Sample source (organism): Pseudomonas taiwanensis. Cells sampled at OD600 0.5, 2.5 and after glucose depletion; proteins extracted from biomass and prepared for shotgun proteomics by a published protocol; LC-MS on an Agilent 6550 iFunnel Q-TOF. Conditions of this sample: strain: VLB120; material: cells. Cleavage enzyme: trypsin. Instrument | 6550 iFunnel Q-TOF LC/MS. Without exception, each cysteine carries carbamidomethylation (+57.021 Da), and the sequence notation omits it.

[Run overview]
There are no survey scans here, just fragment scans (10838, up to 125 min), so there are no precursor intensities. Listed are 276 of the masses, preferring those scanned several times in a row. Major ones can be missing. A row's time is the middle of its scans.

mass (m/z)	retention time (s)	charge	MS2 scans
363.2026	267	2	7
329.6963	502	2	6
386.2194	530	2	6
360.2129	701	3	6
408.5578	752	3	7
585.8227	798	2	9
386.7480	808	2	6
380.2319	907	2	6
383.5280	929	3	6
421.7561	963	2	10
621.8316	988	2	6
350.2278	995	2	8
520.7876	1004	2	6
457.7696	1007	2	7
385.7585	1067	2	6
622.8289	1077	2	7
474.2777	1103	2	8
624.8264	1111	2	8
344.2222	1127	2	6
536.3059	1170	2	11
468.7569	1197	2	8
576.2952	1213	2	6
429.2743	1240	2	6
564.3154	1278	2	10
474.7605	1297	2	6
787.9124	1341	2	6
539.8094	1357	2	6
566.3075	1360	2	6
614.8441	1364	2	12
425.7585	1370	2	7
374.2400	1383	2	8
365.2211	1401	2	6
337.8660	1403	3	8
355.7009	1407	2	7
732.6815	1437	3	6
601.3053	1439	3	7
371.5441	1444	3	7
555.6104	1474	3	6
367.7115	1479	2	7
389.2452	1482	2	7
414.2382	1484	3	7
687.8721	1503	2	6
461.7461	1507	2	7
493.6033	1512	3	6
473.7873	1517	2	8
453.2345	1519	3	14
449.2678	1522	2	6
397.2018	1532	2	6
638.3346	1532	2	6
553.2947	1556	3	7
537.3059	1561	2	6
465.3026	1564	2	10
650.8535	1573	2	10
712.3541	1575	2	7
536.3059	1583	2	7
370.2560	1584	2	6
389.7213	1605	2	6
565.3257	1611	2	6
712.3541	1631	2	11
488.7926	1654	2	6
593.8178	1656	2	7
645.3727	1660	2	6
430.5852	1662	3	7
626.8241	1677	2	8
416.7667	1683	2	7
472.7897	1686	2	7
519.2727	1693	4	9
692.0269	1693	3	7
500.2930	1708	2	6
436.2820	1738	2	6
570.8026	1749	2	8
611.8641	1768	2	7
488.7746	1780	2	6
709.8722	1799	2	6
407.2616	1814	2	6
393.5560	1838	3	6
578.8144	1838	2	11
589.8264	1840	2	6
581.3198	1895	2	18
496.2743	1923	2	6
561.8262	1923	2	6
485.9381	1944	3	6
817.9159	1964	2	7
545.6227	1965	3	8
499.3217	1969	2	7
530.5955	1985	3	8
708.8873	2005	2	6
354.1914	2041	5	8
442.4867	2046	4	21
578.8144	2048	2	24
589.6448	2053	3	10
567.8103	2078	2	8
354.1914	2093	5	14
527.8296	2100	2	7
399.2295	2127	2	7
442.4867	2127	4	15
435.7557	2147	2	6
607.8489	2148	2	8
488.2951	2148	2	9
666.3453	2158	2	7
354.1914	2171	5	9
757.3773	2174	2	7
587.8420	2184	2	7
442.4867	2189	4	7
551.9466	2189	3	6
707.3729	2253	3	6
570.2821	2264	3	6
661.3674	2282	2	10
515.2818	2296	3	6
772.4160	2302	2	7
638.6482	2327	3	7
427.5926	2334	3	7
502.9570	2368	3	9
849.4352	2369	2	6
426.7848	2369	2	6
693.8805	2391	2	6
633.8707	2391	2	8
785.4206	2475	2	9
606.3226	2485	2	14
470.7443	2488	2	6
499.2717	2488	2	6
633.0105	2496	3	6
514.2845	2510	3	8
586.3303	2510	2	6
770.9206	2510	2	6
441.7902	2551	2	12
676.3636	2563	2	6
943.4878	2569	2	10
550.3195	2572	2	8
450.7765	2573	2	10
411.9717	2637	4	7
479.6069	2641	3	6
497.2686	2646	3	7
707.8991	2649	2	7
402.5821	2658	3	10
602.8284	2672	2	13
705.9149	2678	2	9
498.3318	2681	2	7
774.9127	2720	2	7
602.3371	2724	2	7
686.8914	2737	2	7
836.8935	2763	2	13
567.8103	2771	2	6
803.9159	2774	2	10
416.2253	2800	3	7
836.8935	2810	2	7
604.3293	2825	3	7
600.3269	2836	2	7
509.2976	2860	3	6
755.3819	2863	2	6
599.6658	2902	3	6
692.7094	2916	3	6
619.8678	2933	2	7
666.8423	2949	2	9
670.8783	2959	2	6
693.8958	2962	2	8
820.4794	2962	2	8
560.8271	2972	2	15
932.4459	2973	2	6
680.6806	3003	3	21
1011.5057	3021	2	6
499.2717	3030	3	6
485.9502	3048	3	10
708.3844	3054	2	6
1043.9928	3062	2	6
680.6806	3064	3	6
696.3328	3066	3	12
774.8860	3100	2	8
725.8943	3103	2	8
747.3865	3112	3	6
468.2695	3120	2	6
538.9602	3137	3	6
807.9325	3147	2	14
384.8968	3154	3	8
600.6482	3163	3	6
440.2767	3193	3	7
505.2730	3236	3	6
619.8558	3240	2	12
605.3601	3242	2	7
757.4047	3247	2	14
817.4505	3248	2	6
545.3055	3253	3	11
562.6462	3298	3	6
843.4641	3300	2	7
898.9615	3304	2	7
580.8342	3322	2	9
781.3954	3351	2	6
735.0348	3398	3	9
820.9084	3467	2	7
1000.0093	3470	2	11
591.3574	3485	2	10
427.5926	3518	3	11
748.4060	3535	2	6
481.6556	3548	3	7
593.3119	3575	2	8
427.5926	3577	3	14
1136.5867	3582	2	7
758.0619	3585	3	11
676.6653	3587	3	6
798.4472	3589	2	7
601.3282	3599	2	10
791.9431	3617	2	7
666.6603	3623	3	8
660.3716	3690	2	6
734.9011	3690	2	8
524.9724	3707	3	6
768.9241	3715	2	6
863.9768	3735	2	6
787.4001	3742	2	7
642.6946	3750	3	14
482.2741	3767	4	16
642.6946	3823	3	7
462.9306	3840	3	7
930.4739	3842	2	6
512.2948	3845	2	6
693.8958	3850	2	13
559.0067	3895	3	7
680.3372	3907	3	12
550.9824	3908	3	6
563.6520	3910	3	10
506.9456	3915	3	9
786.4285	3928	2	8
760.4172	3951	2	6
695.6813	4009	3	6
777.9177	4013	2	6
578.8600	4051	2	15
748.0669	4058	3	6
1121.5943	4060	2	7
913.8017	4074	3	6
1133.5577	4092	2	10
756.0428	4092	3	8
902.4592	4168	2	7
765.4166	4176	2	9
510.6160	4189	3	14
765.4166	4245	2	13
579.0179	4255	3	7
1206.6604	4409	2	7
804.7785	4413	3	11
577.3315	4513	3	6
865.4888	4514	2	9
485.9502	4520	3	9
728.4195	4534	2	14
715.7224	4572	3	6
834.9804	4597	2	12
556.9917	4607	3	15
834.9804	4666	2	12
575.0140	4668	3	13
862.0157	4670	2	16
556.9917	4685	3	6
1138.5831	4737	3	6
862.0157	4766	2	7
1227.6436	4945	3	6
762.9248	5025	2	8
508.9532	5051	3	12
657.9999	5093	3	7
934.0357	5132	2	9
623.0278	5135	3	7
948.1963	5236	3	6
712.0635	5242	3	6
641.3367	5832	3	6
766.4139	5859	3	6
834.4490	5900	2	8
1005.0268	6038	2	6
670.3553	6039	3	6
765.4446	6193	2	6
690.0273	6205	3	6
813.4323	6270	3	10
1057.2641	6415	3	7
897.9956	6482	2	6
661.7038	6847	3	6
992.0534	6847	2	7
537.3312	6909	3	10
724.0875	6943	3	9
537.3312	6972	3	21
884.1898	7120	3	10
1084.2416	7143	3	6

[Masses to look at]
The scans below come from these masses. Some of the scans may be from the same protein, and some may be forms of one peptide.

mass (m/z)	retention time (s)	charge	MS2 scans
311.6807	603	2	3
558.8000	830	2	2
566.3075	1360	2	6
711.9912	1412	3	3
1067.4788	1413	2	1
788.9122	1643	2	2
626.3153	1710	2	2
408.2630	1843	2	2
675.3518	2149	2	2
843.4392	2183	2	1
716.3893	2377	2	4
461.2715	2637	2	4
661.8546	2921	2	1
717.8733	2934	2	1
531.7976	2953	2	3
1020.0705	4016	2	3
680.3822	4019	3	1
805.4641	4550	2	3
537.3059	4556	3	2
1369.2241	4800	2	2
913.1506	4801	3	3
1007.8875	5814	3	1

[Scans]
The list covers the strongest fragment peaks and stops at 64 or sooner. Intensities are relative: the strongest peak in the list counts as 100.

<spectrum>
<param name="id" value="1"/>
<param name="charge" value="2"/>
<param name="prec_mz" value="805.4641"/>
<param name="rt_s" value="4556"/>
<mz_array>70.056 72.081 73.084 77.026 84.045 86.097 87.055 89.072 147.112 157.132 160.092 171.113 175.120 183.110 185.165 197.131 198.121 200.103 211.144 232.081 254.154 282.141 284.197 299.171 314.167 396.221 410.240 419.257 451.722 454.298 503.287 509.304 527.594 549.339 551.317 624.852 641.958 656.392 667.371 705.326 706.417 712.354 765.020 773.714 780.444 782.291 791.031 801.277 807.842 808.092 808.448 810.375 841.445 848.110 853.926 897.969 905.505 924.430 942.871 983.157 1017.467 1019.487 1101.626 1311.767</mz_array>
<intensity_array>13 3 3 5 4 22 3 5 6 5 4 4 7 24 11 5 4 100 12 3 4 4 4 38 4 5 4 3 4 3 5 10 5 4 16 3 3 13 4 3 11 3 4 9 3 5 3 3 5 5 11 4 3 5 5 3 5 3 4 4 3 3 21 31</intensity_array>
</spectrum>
Annotation:
ion	m/z
imm(V)	72.081
imm(E-H2O)	84.045
imm(L/I)	86.097
imm(N)	87.055
y1	147.112
internal-VA	171.113
b2	200.103
internal-PI	211.144
b3-NH3	282.141
b3	299.171
b4	396.221
y4	503.287
b5	509.304
internal-PIPVAA	549.339
y10++	551.317
y12++	656.392
y8	905.505
y10	1101.626
y12	1311.767
Proposed peptide: AQVPIPVAAFLLNEK, 99%

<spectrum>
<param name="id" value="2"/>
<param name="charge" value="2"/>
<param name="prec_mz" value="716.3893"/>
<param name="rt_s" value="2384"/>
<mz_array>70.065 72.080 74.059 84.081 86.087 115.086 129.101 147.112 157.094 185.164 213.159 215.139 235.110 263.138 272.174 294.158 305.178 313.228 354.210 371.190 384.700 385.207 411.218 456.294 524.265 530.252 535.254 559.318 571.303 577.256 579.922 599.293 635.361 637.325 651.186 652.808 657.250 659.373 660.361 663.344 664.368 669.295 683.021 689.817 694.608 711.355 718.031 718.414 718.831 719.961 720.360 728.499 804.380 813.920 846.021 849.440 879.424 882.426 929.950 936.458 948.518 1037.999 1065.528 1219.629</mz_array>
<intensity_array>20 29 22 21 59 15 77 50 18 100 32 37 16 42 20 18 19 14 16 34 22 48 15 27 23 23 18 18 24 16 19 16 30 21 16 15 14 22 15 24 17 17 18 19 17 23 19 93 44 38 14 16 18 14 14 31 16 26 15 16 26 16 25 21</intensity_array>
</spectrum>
Annotation:
ion	m/z
imm(P)	70.065
imm(V)	72.080
imm(T)	74.059
a2	185.164
b2	213.159
y2	272.174
internal-VGDV	371.190
b4	385.207
y4	456.294
y7	849.440
y8	948.518
y11	1219.629
Proposed peptide: LVGDVVYETALPR, 99%

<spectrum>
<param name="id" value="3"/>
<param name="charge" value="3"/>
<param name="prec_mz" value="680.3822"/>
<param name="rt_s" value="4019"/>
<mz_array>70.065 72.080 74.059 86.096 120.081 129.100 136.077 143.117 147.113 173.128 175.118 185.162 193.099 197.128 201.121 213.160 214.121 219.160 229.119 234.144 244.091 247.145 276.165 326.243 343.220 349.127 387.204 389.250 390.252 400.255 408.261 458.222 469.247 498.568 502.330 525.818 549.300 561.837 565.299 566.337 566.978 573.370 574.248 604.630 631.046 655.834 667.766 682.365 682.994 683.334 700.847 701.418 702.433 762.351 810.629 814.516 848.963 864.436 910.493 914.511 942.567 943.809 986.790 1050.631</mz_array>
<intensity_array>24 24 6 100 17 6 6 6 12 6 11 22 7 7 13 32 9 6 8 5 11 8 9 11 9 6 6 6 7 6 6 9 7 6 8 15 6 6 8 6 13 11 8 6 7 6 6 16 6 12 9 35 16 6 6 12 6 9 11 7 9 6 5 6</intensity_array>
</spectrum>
Annotation:
ion	m/z
imm(V)	72.080
imm(T)	74.059
imm(L/I)	86.096
y1	175.118
a2	185.162
b2	213.160
internal-NE	244.091
y2	276.165
b3	326.243
y3	389.250
y4	502.330
y5	573.370
y6	701.418
y7	814.516
y16-NH3++	848.963
y8	942.567
Proposed peptide: IVIAGDTLANEQIQALLTR, 99%

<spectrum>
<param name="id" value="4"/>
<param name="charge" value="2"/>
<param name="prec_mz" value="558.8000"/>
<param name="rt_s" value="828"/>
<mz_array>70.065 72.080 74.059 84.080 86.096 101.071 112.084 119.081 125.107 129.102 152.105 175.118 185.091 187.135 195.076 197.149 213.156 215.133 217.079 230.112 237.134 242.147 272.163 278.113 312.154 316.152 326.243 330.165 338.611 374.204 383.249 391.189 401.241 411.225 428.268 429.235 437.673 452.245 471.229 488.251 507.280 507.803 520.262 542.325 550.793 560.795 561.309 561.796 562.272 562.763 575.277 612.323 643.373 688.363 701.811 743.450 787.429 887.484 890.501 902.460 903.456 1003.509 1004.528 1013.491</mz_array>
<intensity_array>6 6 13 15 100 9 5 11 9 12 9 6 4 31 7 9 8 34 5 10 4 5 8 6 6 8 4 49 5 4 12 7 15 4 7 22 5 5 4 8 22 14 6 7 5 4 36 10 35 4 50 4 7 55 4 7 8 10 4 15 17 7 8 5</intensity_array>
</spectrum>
Annotation:
ion	m/z
imm(P)	70.065
imm(V)	72.080
imm(T)	74.059
imm(L/I)	86.096
y1	175.118
internal-SP	185.091
b3-H2O	312.154
internal-TDV	316.152
b3	330.165
y3	391.189
a4	401.241
b4-H2O	411.225
b4	429.235
y4-NH3	471.229
y4	488.251
b5	542.325
y5	575.277
y6	688.363
y7	787.429
y8	902.460
y8 isotope	903.456
y9	1003.509
Proposed peptide: LTDVISPSER, 90%

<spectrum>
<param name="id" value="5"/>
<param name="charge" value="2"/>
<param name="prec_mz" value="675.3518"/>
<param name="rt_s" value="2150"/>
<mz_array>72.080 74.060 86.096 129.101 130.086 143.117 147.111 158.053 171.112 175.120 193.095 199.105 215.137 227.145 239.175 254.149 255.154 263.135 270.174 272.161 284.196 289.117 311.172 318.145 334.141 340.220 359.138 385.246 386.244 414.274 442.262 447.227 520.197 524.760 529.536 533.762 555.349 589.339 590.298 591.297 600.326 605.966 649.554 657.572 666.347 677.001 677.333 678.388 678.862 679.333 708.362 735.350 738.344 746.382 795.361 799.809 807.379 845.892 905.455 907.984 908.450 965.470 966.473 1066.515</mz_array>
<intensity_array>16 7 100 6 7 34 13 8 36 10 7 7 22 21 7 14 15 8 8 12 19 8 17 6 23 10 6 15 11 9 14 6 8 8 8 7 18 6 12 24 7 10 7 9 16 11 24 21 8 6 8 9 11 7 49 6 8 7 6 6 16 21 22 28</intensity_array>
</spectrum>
Annotation:
ion	m/z
imm(V)	72.080
imm(T)	74.060
imm(L/I)	86.096
a2	143.117
b2	171.112
y1	175.120
internal-IT	215.137
internal-ITG-H2O	254.149
internal-ITG	272.161
b3	284.196
internal-GFE	334.141
b4	385.246
a5	414.274
b5	442.262
y10-H2O++	524.760
y10++	533.762
b6	555.349
y11++	590.298
precursor-H2O++	666.347
y6	738.344
y7	795.361
y8	908.450
y9	965.470
y9 isotope	966.473
y10	1066.515
Proposed peptide: AVITGLGFETADR, 99%

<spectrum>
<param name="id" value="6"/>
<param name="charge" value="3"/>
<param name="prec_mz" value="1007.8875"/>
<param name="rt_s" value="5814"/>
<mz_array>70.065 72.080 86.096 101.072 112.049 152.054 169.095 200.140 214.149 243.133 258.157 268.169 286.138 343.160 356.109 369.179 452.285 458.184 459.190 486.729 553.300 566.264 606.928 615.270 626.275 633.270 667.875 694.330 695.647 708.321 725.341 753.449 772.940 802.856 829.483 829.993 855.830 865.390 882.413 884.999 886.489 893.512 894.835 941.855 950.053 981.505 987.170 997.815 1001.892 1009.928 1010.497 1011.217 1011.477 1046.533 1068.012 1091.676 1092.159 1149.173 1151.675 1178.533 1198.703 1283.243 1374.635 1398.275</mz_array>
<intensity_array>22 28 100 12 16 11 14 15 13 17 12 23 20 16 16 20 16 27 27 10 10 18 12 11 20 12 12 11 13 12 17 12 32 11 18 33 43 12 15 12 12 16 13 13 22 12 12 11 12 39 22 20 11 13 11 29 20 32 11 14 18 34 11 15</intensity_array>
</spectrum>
Annotation:
ion	m/z
imm(P)	70.065
imm(V)	72.080
imm(L/I)	86.096
a2	200.140
internal-AVD	286.138
b3	343.160
internal-LQLP	452.285
b4	458.184
internal-PAVDGI	553.300
b6	626.275
y12++	667.875
b7-NH3	708.321
b7	725.341
y14++	772.940
y15++	829.483
y16-NH3++	884.999
y16++	893.512
y17++	950.053
precursor-H2O+++	1001.892
y21++	1149.173
y22++	1198.703
Proposed peptide: LNDDPAVDGILLQLPLPAHLDASLLLER, 90%

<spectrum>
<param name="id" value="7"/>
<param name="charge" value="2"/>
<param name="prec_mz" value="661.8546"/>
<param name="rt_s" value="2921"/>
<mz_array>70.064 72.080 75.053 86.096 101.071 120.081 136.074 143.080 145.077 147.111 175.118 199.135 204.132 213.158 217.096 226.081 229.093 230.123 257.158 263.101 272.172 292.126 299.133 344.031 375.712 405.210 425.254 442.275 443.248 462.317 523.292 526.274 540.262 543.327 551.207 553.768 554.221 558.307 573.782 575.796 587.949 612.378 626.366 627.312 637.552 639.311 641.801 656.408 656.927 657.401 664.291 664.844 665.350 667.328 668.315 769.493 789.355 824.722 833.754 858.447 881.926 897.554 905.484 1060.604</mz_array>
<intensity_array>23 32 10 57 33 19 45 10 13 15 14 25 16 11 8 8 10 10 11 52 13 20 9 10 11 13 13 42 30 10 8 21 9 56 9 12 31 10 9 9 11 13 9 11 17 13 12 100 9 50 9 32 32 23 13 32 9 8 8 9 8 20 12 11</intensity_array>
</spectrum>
Annotation:
ion	m/z
imm(P)	70.064
imm(L/I)	86.096
imm(Q)	101.071
imm(F)	120.081
imm(Y)	136.074
y1	175.118
b2	263.101
internal-YQ	292.126
internal-YQI	405.210
y4-NH3	425.254
y4	442.275
y5	543.327
b4	554.221
y6	656.408
y7	769.493
y8	897.554
y9	1060.604
Proposed peptide: FDYQILTPGLR, 99%

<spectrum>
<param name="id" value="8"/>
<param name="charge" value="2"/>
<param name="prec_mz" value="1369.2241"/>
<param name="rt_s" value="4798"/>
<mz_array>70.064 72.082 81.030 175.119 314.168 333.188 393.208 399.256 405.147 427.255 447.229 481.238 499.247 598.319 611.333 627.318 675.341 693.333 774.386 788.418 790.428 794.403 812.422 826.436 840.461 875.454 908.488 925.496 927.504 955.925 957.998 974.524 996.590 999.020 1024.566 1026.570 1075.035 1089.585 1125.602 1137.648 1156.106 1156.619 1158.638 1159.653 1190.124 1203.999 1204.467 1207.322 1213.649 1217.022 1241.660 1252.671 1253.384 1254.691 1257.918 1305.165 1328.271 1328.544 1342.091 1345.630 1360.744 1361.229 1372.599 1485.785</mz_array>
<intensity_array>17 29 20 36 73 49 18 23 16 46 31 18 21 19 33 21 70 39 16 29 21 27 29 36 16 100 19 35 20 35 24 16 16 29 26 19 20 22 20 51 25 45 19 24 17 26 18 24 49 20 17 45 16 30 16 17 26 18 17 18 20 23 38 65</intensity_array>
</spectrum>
Annotation:
ion	m/z
imm(P)	70.064
imm(V)	72.082
y1	175.119
b3	314.168
y3	333.188
a4	399.256
b4	427.255
y4	447.229
internal-PSGGSI	499.247
b6	611.333
y6	675.341
y7	788.418
b9-H2O	794.403
y8	875.454
b10	925.496
y9	974.524
b11	1024.566
b12	1137.648
y23++	1156.106
y11	1158.638
b13	1252.671
y14	1485.785
Proposed peptide: VVDLPSGGSIVIDPTEALVSIDINSAR, 99%

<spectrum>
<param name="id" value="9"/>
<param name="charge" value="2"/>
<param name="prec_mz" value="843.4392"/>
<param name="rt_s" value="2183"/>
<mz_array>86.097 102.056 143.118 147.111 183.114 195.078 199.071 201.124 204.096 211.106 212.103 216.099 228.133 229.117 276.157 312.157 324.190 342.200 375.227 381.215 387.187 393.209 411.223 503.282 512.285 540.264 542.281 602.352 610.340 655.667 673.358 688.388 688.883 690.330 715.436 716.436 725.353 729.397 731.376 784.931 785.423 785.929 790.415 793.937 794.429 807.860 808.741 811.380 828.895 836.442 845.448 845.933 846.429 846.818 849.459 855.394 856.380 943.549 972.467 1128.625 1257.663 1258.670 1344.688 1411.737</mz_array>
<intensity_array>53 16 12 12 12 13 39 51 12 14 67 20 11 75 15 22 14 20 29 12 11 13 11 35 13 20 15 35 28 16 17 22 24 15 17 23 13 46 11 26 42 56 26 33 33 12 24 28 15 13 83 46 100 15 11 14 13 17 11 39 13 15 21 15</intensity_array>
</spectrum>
Annotation:
ion	m/z
imm(L/I)	86.097
a1	102.056
y1	147.111
a2	201.124
b2-H2O	211.106
b2	229.117
y2	276.157
b3-H2O	324.190
b3	342.200
y3	375.227
internal-LSEG	387.187
b4-H2O	411.223
y4	503.282
b5-H2O	540.264
y5	602.352
y6	715.436
b7-H2O	725.353
y13++	729.397
y8	943.549
y10	1128.625
y11	1257.663
y11 isotope	1258.670
y12	1344.688
Proposed peptide: EVLSEGQEVIVQVEK, 90%

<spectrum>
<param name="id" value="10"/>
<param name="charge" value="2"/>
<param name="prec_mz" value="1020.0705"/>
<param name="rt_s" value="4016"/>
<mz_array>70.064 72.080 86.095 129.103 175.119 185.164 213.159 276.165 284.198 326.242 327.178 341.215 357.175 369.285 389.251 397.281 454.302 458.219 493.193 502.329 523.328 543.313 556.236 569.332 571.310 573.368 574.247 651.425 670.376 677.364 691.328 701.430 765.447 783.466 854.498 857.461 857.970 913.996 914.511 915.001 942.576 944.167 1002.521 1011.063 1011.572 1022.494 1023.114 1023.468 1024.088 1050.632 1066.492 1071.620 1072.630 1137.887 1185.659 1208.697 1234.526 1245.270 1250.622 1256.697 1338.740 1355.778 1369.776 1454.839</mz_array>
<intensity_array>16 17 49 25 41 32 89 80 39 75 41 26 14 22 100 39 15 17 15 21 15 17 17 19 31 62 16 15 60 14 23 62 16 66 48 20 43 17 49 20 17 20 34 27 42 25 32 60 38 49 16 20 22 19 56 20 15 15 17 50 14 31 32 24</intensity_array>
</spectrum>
Same neutral mass as scan 3, at another charge and at about the same time. Shared peaks include scan 3's b3, y1, y2, y3, y4, y5, y6 and y8.
Annotation:
ion	m/z
imm(V)	72.080
imm(L/I)	86.095
y1	175.119
a2	185.164
b2	213.159
y2	276.165
internal-VIA	284.198
b3	326.242
internal-IAGD	357.175
a4	369.285
y3	389.251
b4	397.281
b5	454.302
y4	502.329
b6	569.332
y5	573.368
b7	670.376
y6	701.430
b8-H2O	765.447
b8	783.466
b9	854.498
y16++	857.461
y17++	913.996
y8	942.576
precursor-H2O++	1011.063
precursor-NH3++	1011.572
y9	1071.620
y9 isotope	1072.630
y10	1185.659
y11	1256.697
b13	1338.740
y12	1369.776
Proposed peptide: IVIAGDTLANEQIQALLTR, 99%

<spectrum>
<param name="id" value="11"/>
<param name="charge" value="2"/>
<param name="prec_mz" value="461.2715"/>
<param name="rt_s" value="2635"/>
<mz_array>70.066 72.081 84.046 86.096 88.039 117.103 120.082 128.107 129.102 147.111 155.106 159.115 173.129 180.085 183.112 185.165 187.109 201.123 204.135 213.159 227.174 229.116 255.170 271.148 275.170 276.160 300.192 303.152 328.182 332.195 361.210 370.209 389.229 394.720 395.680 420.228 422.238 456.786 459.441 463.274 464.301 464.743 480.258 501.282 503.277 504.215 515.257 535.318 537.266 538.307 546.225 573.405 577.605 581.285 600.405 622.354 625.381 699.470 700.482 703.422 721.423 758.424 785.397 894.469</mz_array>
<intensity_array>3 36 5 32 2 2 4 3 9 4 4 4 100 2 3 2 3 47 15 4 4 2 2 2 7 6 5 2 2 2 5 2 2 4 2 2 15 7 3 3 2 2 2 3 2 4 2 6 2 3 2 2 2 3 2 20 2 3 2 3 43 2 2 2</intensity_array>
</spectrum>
Annotation:
ion	m/z
imm(V)	72.081
imm(L/I)	86.096
imm(F)	120.082
y1-H2O	129.102
y1	147.111
a2	173.129
b2-H2O	183.112
internal-LV-CO	185.165
y2-NH3	187.109
b2	201.123
y2	204.135
internal-LV	213.159
y3	275.170
b3	300.192
internal-LFA	332.195
y7++	361.210
y4	422.238
y5	535.318
y6	622.354
y7-H2O	703.422
y7	721.423
Proposed peptide: SLVSLFAGK, 99%

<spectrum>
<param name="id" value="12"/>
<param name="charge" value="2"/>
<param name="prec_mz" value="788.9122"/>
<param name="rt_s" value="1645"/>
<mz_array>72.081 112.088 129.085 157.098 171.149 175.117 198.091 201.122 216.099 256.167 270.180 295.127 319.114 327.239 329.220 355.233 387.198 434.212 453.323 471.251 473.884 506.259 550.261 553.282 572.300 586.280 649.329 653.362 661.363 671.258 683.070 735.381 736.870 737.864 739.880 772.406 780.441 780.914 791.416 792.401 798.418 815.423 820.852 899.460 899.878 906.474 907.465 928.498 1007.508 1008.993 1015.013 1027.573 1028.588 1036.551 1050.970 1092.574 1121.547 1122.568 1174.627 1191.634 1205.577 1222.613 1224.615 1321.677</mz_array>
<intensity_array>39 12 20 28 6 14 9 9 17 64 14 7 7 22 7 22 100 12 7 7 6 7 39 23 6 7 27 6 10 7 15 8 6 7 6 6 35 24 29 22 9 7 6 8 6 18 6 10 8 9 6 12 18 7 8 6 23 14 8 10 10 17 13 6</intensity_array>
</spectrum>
Annotation:
ion	m/z
imm(V)	72.081
imm(R-NH3)	112.088
b2	157.098
y1	175.117
internal-VT	201.122
internal-TN	216.099
b3	256.167
a4	327.239
b4	355.233
y3	387.198
y4	550.261
y5	649.329
b7-H2O	653.362
b9	815.423
y8	906.474
b10	928.498
y9	1007.508
b11	1027.573
y10	1121.547
y11-NH3	1205.577
y11	1222.613
y12	1321.677
Proposed peptide: VGVVTNTGSIVYPDR, 99%

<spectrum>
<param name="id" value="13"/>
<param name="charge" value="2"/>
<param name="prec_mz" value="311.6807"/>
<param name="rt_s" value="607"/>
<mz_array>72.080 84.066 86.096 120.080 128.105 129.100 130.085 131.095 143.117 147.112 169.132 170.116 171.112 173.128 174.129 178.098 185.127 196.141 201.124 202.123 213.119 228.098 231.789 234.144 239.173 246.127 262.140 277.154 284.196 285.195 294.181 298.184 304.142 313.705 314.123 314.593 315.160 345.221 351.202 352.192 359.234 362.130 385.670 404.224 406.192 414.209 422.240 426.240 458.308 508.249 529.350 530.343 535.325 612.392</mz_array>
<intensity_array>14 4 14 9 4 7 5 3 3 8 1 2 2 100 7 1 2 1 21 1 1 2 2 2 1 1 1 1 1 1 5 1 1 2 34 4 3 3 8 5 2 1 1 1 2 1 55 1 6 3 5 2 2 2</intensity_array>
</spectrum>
Annotation: no assignments
Proposed peptide: unidentified

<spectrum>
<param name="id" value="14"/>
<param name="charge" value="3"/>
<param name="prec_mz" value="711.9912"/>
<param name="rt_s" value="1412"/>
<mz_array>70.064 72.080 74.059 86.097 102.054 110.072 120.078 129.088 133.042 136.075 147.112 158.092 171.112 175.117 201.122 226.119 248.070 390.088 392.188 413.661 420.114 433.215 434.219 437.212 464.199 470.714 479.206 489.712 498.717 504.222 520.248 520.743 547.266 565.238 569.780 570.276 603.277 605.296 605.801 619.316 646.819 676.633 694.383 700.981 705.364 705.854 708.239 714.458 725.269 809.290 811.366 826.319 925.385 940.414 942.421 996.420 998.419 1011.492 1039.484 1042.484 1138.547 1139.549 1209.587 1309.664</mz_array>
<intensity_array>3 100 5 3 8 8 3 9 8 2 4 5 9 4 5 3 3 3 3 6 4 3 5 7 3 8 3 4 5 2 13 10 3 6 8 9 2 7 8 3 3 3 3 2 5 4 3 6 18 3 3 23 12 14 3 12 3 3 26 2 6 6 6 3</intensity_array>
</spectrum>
Annotation:
ion	m/z
imm(P)	70.064
imm(V)	72.080
y1++	74.059
imm(L/I)	86.097
imm(E)	102.054
imm(H)	110.072
imm(C(cam))	133.042
imm(Y)	136.075
y1	147.112
internal-VA	171.112
internal-VT	201.122
internal-CS	248.070
y7++	413.661
b4	437.212
b8++	470.714
y9-H2O++	489.712
y9++	498.717
b9++	520.248
y5	565.238
b10++	569.780
b10++ isotope	570.276
internal-PNYEV	603.277
b11++	605.296
b11++ isotope	605.801
b13++	705.364
y6-NH3	708.239
y6	725.269
y7-NH3	809.290
b7	811.366
y7	826.319
y8	925.385
b8	940.414
y9	996.420
a9	1011.492
b9	1039.484
b10	1138.547
b10 isotope	1139.549
b11	1209.587
Proposed peptide: ADIHPNYEVVAVTCSCGNK, 50%; or EGIHPNYEVVAVTCSCGNK, 50%

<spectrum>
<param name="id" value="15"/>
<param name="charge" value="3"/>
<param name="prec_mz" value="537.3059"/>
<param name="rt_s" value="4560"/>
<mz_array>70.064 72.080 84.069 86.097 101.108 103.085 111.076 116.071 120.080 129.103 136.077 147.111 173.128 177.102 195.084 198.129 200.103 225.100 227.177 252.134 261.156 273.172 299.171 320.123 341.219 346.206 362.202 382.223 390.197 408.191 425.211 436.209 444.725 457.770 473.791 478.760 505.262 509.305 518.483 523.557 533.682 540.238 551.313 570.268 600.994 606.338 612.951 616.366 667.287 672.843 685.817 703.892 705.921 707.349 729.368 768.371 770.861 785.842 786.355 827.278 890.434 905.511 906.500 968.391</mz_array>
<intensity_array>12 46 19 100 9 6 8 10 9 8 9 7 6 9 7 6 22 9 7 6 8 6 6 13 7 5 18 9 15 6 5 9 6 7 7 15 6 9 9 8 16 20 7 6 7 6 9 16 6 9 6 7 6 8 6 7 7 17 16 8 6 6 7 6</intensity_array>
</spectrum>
Same neutral mass as scan 1, at another charge and at about the same time. Shared peaks include scan 1's b2, b3, b5, y1, y8 and y10++.
Annotation:
ion	m/z
imm(P)	70.064
imm(V)	72.080
imm(L/I)	86.097
imm(K)	101.108
imm(F)	120.080
y1-H2O	129.103
y1	147.111
b2	200.103
b3	299.171
internal-LLN	341.219
y6++	382.223
y3	390.197
b5	509.305
y10++	551.313
y5	616.366
y13++	705.921
y8	905.511
Proposed peptide: AQVPIPVAAFLLNEK, 90%

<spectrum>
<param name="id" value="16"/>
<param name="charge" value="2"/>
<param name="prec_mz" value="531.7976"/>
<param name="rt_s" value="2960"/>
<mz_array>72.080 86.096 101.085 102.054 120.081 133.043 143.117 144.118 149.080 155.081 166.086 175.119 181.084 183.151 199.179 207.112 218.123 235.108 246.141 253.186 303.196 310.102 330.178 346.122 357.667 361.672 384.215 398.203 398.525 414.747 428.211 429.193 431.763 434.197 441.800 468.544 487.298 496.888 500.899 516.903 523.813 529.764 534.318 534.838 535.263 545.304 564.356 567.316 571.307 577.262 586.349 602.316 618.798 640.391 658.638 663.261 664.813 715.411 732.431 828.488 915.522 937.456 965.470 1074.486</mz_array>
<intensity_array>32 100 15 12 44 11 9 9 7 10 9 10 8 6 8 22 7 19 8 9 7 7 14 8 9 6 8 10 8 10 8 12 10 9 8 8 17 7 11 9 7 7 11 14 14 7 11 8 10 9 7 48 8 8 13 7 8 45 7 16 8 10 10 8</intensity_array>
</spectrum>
Annotation:
ion	m/z
imm(L/I)	86.096
imm(F)	120.081
y1	175.119
a2	207.112
b2	235.108
b3-H2O	330.178
y7++	414.747
internal-DALQ	428.211
y4	487.298
y5	602.316
y6	715.411
y7	828.488
y8	915.522
Proposed peptide: FSIIDALQR, 99%

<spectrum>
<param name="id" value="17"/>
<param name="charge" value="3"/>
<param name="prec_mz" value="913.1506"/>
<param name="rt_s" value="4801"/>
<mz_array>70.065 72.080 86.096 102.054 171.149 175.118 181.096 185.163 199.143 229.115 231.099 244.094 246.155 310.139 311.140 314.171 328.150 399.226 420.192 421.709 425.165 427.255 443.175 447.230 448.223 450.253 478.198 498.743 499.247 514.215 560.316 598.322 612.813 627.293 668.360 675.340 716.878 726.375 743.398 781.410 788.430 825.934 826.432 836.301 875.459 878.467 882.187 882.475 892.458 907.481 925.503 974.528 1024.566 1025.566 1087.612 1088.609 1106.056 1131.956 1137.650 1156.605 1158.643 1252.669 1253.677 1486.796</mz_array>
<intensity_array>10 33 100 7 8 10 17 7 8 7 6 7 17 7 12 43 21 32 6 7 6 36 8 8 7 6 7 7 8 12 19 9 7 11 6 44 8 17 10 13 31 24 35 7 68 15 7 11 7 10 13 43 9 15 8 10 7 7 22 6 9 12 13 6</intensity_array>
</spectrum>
The same neutral mass as scan 8, at another charge and at about the same time. Recurring here: that scan's b13, y1, y4, y6, y7, y8, y9 and y11.
Annotation:
ion	m/z
imm(P)	70.065
imm(V)	72.080
imm(L/I)	86.096
imm(E)	102.054
a2	171.149
y1	175.118
b2	199.143
internal-TE	231.099
y2	246.155
internal-PTE-H2O	310.139
b3	314.171
internal-PTE	328.150
b4	427.255
internal-DPTE	443.175
y4	447.230
internal-PSGGSI	499.247
y5	560.316
b7	668.360
y6	675.340
y14++	743.398
y7	788.430
y8	875.459
precursor-NH3+++	907.481
b10	925.503
y9	974.528
b11	1024.566
y10	1087.612
y10 isotope	1088.609
b12	1137.650
y11	1158.643
b13	1252.669
b13 isotope	1253.677
Proposed peptide: VVDLPSGGSIVIDPTEALVSIDINSAR, 99%

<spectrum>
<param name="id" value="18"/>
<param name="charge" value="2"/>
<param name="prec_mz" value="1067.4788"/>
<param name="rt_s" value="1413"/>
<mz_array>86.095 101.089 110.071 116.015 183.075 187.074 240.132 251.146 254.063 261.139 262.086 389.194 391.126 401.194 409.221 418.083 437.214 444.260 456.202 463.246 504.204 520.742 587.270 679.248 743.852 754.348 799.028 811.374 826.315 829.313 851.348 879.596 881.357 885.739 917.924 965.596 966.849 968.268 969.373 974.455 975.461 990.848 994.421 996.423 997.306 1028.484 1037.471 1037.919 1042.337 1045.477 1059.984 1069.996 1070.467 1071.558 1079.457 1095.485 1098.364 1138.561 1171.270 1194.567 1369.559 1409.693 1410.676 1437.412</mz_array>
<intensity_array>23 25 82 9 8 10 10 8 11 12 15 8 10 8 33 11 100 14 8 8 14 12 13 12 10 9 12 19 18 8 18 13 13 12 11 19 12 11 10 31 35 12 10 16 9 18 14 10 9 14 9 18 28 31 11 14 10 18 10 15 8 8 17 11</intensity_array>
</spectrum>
Annotation:
ion	m/z
imm(L/I)	86.095
imm(H)	110.071
b2	187.074
a4	409.221
b4	437.214
y13++	743.852
b7	811.374
y7	826.315
y16++	917.924
y17++	974.455
b18++	994.421
y9	996.423
y10	1095.485
b10	1138.561
y11	1194.567
b13	1409.693
Proposed peptide: EGIHPNYEVVAVTCSCGNK, 55%; or ADIHPNYEVVAVTCSCGNK, 35%

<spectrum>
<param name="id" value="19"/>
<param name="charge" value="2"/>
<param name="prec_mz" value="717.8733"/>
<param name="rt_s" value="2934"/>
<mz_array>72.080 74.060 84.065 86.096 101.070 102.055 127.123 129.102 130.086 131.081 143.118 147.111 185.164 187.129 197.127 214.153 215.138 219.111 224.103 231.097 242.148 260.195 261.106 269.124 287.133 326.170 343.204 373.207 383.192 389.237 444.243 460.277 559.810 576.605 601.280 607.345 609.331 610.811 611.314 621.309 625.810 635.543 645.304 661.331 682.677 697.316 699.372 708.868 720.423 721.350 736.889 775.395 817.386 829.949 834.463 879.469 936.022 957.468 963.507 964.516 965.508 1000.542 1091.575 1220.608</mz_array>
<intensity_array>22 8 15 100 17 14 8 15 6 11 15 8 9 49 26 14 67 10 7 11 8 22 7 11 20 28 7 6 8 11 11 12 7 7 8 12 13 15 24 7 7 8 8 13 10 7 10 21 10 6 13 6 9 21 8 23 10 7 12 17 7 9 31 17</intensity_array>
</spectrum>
Annotation:
ion	m/z
imm(T)	74.060
imm(L/I)	86.096
imm(E)	102.055
y1-H2O	129.102
y1-NH3	130.086
y1	147.111
b2-H2O	197.127
b2	215.138
internal-FA	219.111
internal-TE	231.097
y2	260.195
b3-H2O	326.170
b4-H2O	383.192
y3	389.237
y4	460.277
b6	601.280
y5	607.345
y11++	610.811
y12++	661.331
b7-H2O	697.316
precursor-H2O++	708.868
y6	720.423
y7	834.463
b9-H2O	957.468
y8	963.507
y10	1091.575
y11	1220.608
Proposed peptide: LTEGAENLFAELK, 99%

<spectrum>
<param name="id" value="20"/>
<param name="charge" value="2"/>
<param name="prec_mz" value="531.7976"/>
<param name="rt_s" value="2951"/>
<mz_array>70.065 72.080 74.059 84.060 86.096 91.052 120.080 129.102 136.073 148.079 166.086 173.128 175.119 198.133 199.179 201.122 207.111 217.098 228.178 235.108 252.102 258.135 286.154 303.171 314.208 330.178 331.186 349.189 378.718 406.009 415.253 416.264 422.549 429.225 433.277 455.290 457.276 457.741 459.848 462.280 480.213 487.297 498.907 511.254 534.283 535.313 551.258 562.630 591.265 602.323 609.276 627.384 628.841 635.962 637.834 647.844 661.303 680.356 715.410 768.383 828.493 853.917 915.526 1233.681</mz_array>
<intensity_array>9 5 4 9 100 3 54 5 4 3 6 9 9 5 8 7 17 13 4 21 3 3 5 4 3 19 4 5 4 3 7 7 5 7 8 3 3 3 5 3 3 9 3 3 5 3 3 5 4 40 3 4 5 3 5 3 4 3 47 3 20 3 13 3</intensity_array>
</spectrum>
Same precursor as scan 16 and at about the same time. Shared peaks include that scan's b2, y1, y4, y5, y6, y7 and y8.
Annotation:
ion	m/z
imm(L/I)	86.096
imm(F)	120.080
internal-SI-CO	173.128
y1	175.119
internal-SI	201.122
a2	207.111
b2-H2O	217.098
b2	235.108
y2-NH3	286.154
internal-SII	314.208
b3-H2O	330.178
y3	416.264
y4	487.297
y5	602.323
y6	715.410
y7	828.493
y8	915.526
Proposed peptide: FSIIDALQR, 99%

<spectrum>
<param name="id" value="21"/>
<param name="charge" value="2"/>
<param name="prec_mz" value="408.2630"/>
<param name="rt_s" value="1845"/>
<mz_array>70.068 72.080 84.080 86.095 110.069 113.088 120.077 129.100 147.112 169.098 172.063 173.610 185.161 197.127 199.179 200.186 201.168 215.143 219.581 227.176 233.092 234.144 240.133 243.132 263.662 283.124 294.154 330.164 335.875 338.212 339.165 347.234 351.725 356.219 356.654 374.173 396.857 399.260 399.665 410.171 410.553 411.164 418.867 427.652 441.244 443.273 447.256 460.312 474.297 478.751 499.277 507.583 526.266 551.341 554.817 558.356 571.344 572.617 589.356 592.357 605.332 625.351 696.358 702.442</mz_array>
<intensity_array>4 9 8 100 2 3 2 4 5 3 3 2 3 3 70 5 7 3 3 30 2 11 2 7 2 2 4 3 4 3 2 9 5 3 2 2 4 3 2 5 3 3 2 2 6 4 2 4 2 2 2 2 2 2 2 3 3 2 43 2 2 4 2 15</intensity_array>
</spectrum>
Annotation:
ion	m/z
imm(K-NH3)	84.080
imm(L/I)	86.095
y1	147.112
a2	199.179
b2	227.176
y2	234.144
internal-LE	243.132
b3-H2O	338.212
y3	347.234
y6++	351.725
b3	356.219
precursor-H2O++	399.260
y4	460.312
y5-H2O	571.344
y5	589.356
y6	702.442
Proposed peptide: LLEILSK, 99%

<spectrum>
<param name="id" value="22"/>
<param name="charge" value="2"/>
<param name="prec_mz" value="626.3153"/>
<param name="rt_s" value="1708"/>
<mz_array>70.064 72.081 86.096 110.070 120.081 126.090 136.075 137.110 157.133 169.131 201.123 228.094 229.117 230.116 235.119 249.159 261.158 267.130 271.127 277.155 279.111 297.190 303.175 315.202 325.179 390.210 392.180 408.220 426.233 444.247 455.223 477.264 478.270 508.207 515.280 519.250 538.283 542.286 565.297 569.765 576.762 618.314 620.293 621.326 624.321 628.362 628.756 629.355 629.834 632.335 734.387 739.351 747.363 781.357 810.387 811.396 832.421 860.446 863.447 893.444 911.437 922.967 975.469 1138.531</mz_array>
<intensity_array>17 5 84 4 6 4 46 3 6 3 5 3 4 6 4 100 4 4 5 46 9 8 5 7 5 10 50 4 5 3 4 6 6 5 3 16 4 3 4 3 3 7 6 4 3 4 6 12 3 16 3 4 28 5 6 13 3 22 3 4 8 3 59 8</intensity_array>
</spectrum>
Annotation:
ion	m/z
imm(L/I)	86.096
imm(Y)	136.075
internal-DL-CO	201.123
internal-DL	229.117
a2	249.159
b2	277.155
y3	303.175
y4	390.210
b3	392.180
y5	519.250
y10++	569.765
b5	620.293
y6	632.335
y7	747.363
y8	860.446
y9	975.469
y10	1138.531
Proposed peptide: LYDLDIESGAR, 99%

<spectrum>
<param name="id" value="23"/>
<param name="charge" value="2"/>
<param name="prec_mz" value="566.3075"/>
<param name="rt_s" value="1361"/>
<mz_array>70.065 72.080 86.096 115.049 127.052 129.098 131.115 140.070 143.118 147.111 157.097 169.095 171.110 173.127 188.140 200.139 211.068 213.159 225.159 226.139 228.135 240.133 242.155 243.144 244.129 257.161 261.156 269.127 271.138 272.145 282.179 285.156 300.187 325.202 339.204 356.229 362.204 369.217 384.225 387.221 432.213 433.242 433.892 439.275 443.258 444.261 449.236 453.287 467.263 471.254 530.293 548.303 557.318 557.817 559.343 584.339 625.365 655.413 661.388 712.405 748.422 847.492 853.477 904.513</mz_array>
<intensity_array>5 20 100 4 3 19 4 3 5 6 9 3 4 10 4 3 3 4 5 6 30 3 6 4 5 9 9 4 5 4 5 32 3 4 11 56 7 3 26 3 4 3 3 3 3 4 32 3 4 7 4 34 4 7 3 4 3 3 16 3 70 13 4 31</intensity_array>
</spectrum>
Annotation: no assignments
Proposed peptide: no confident match

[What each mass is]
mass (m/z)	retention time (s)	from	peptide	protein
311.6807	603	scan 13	unlabelled	-
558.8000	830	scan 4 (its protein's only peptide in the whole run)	LTDVISPSER	fliN (rests on one peptide)
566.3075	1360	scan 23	unlabelled	-
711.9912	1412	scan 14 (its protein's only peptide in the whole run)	ADIHPNYEVVAVTCSCGNK (uncertain)	rpmE, if the peptide is right (rests on one peptide)
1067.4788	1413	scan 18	EGIHPNYEVVAVTCSCGNK (uncertain)	-
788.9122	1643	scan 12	VGVVTNTGSIVYPDR	Phosphomannomutase/phosphoglucomutase (A0A7L9GJS6)
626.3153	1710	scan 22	LYDLDIESGAR	rne
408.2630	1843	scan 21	LLEILSK	Phosphomannomutase/phosphoglucomutase (A0A7L9GJS6)
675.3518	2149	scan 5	AVITGLGFETADR	Exodeoxyribonuclease III (A0ABR6V5Y4)
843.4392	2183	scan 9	EVLSEGQEVIVQVEK	rne
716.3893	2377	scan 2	LVGDVVYETALPR	folD
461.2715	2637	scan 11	SLVSLFAGK	rne
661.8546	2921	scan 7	FDYQILTPGLR	Exodeoxyribonuclease III (A0ABR6V5Y4)
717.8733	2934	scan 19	LTEGAENLFAELK	serB
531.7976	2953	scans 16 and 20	FSIIDALQR	Phosphomannomutase/phosphoglucomutase (A0A7L9GJS6)
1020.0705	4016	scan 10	IVIAGDTLANEQIQALLTR	Phosphomannomutase/phosphoglucomutase (A0A7L9GJS6)
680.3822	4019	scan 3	IVIAGDTLANEQIQALLTR	Phosphomannomutase/phosphoglucomutase (A0A7L9GJS6)
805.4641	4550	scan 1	AQVPIPVAAFLLNEK	rne
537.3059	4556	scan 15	AQVPIPVAAFLLNEK	rne
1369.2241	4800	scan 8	VVDLPSGGSIVIDPTEALVSIDINSAR	rne
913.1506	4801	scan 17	VVDLPSGGSIVIDPTEALVSIDINSAR	rne
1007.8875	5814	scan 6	LNDDPAVDGILLQLPLPAHLDASLLLER	folD

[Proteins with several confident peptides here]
- Scans 1, 8, 9, 11, 15, 17 and 22: 5 peptides of Ribonuclease E (rne, A0A7L9G986). These scans cover residues 24-34, 90-104, 279-305, 438-452 and 567-575 of its 1078 residues.
- Scans 2 and 6: 2 peptides of Bifunctional protein FolD (folD, A0A7L9GAF1). These scans cover residues 86-113 and 240-252 of its 284 residues.
- Scans 3, 10, 12, 16, 20 and 21: 4 peptides of Phosphomannomutase/phosphoglucomutase (ICN73_06975, A0A7L9GJS6). These scans cover residues 122-140, 251-265, 352-358 and 389-397 of its 466 residues.
- Scans 5 and 7: 2 peptides of Exodeoxyribonuclease III (HU747_09950, A0ABR6V5Y4). These scans cover residues 78-90 and 219-229 of its 259 residues.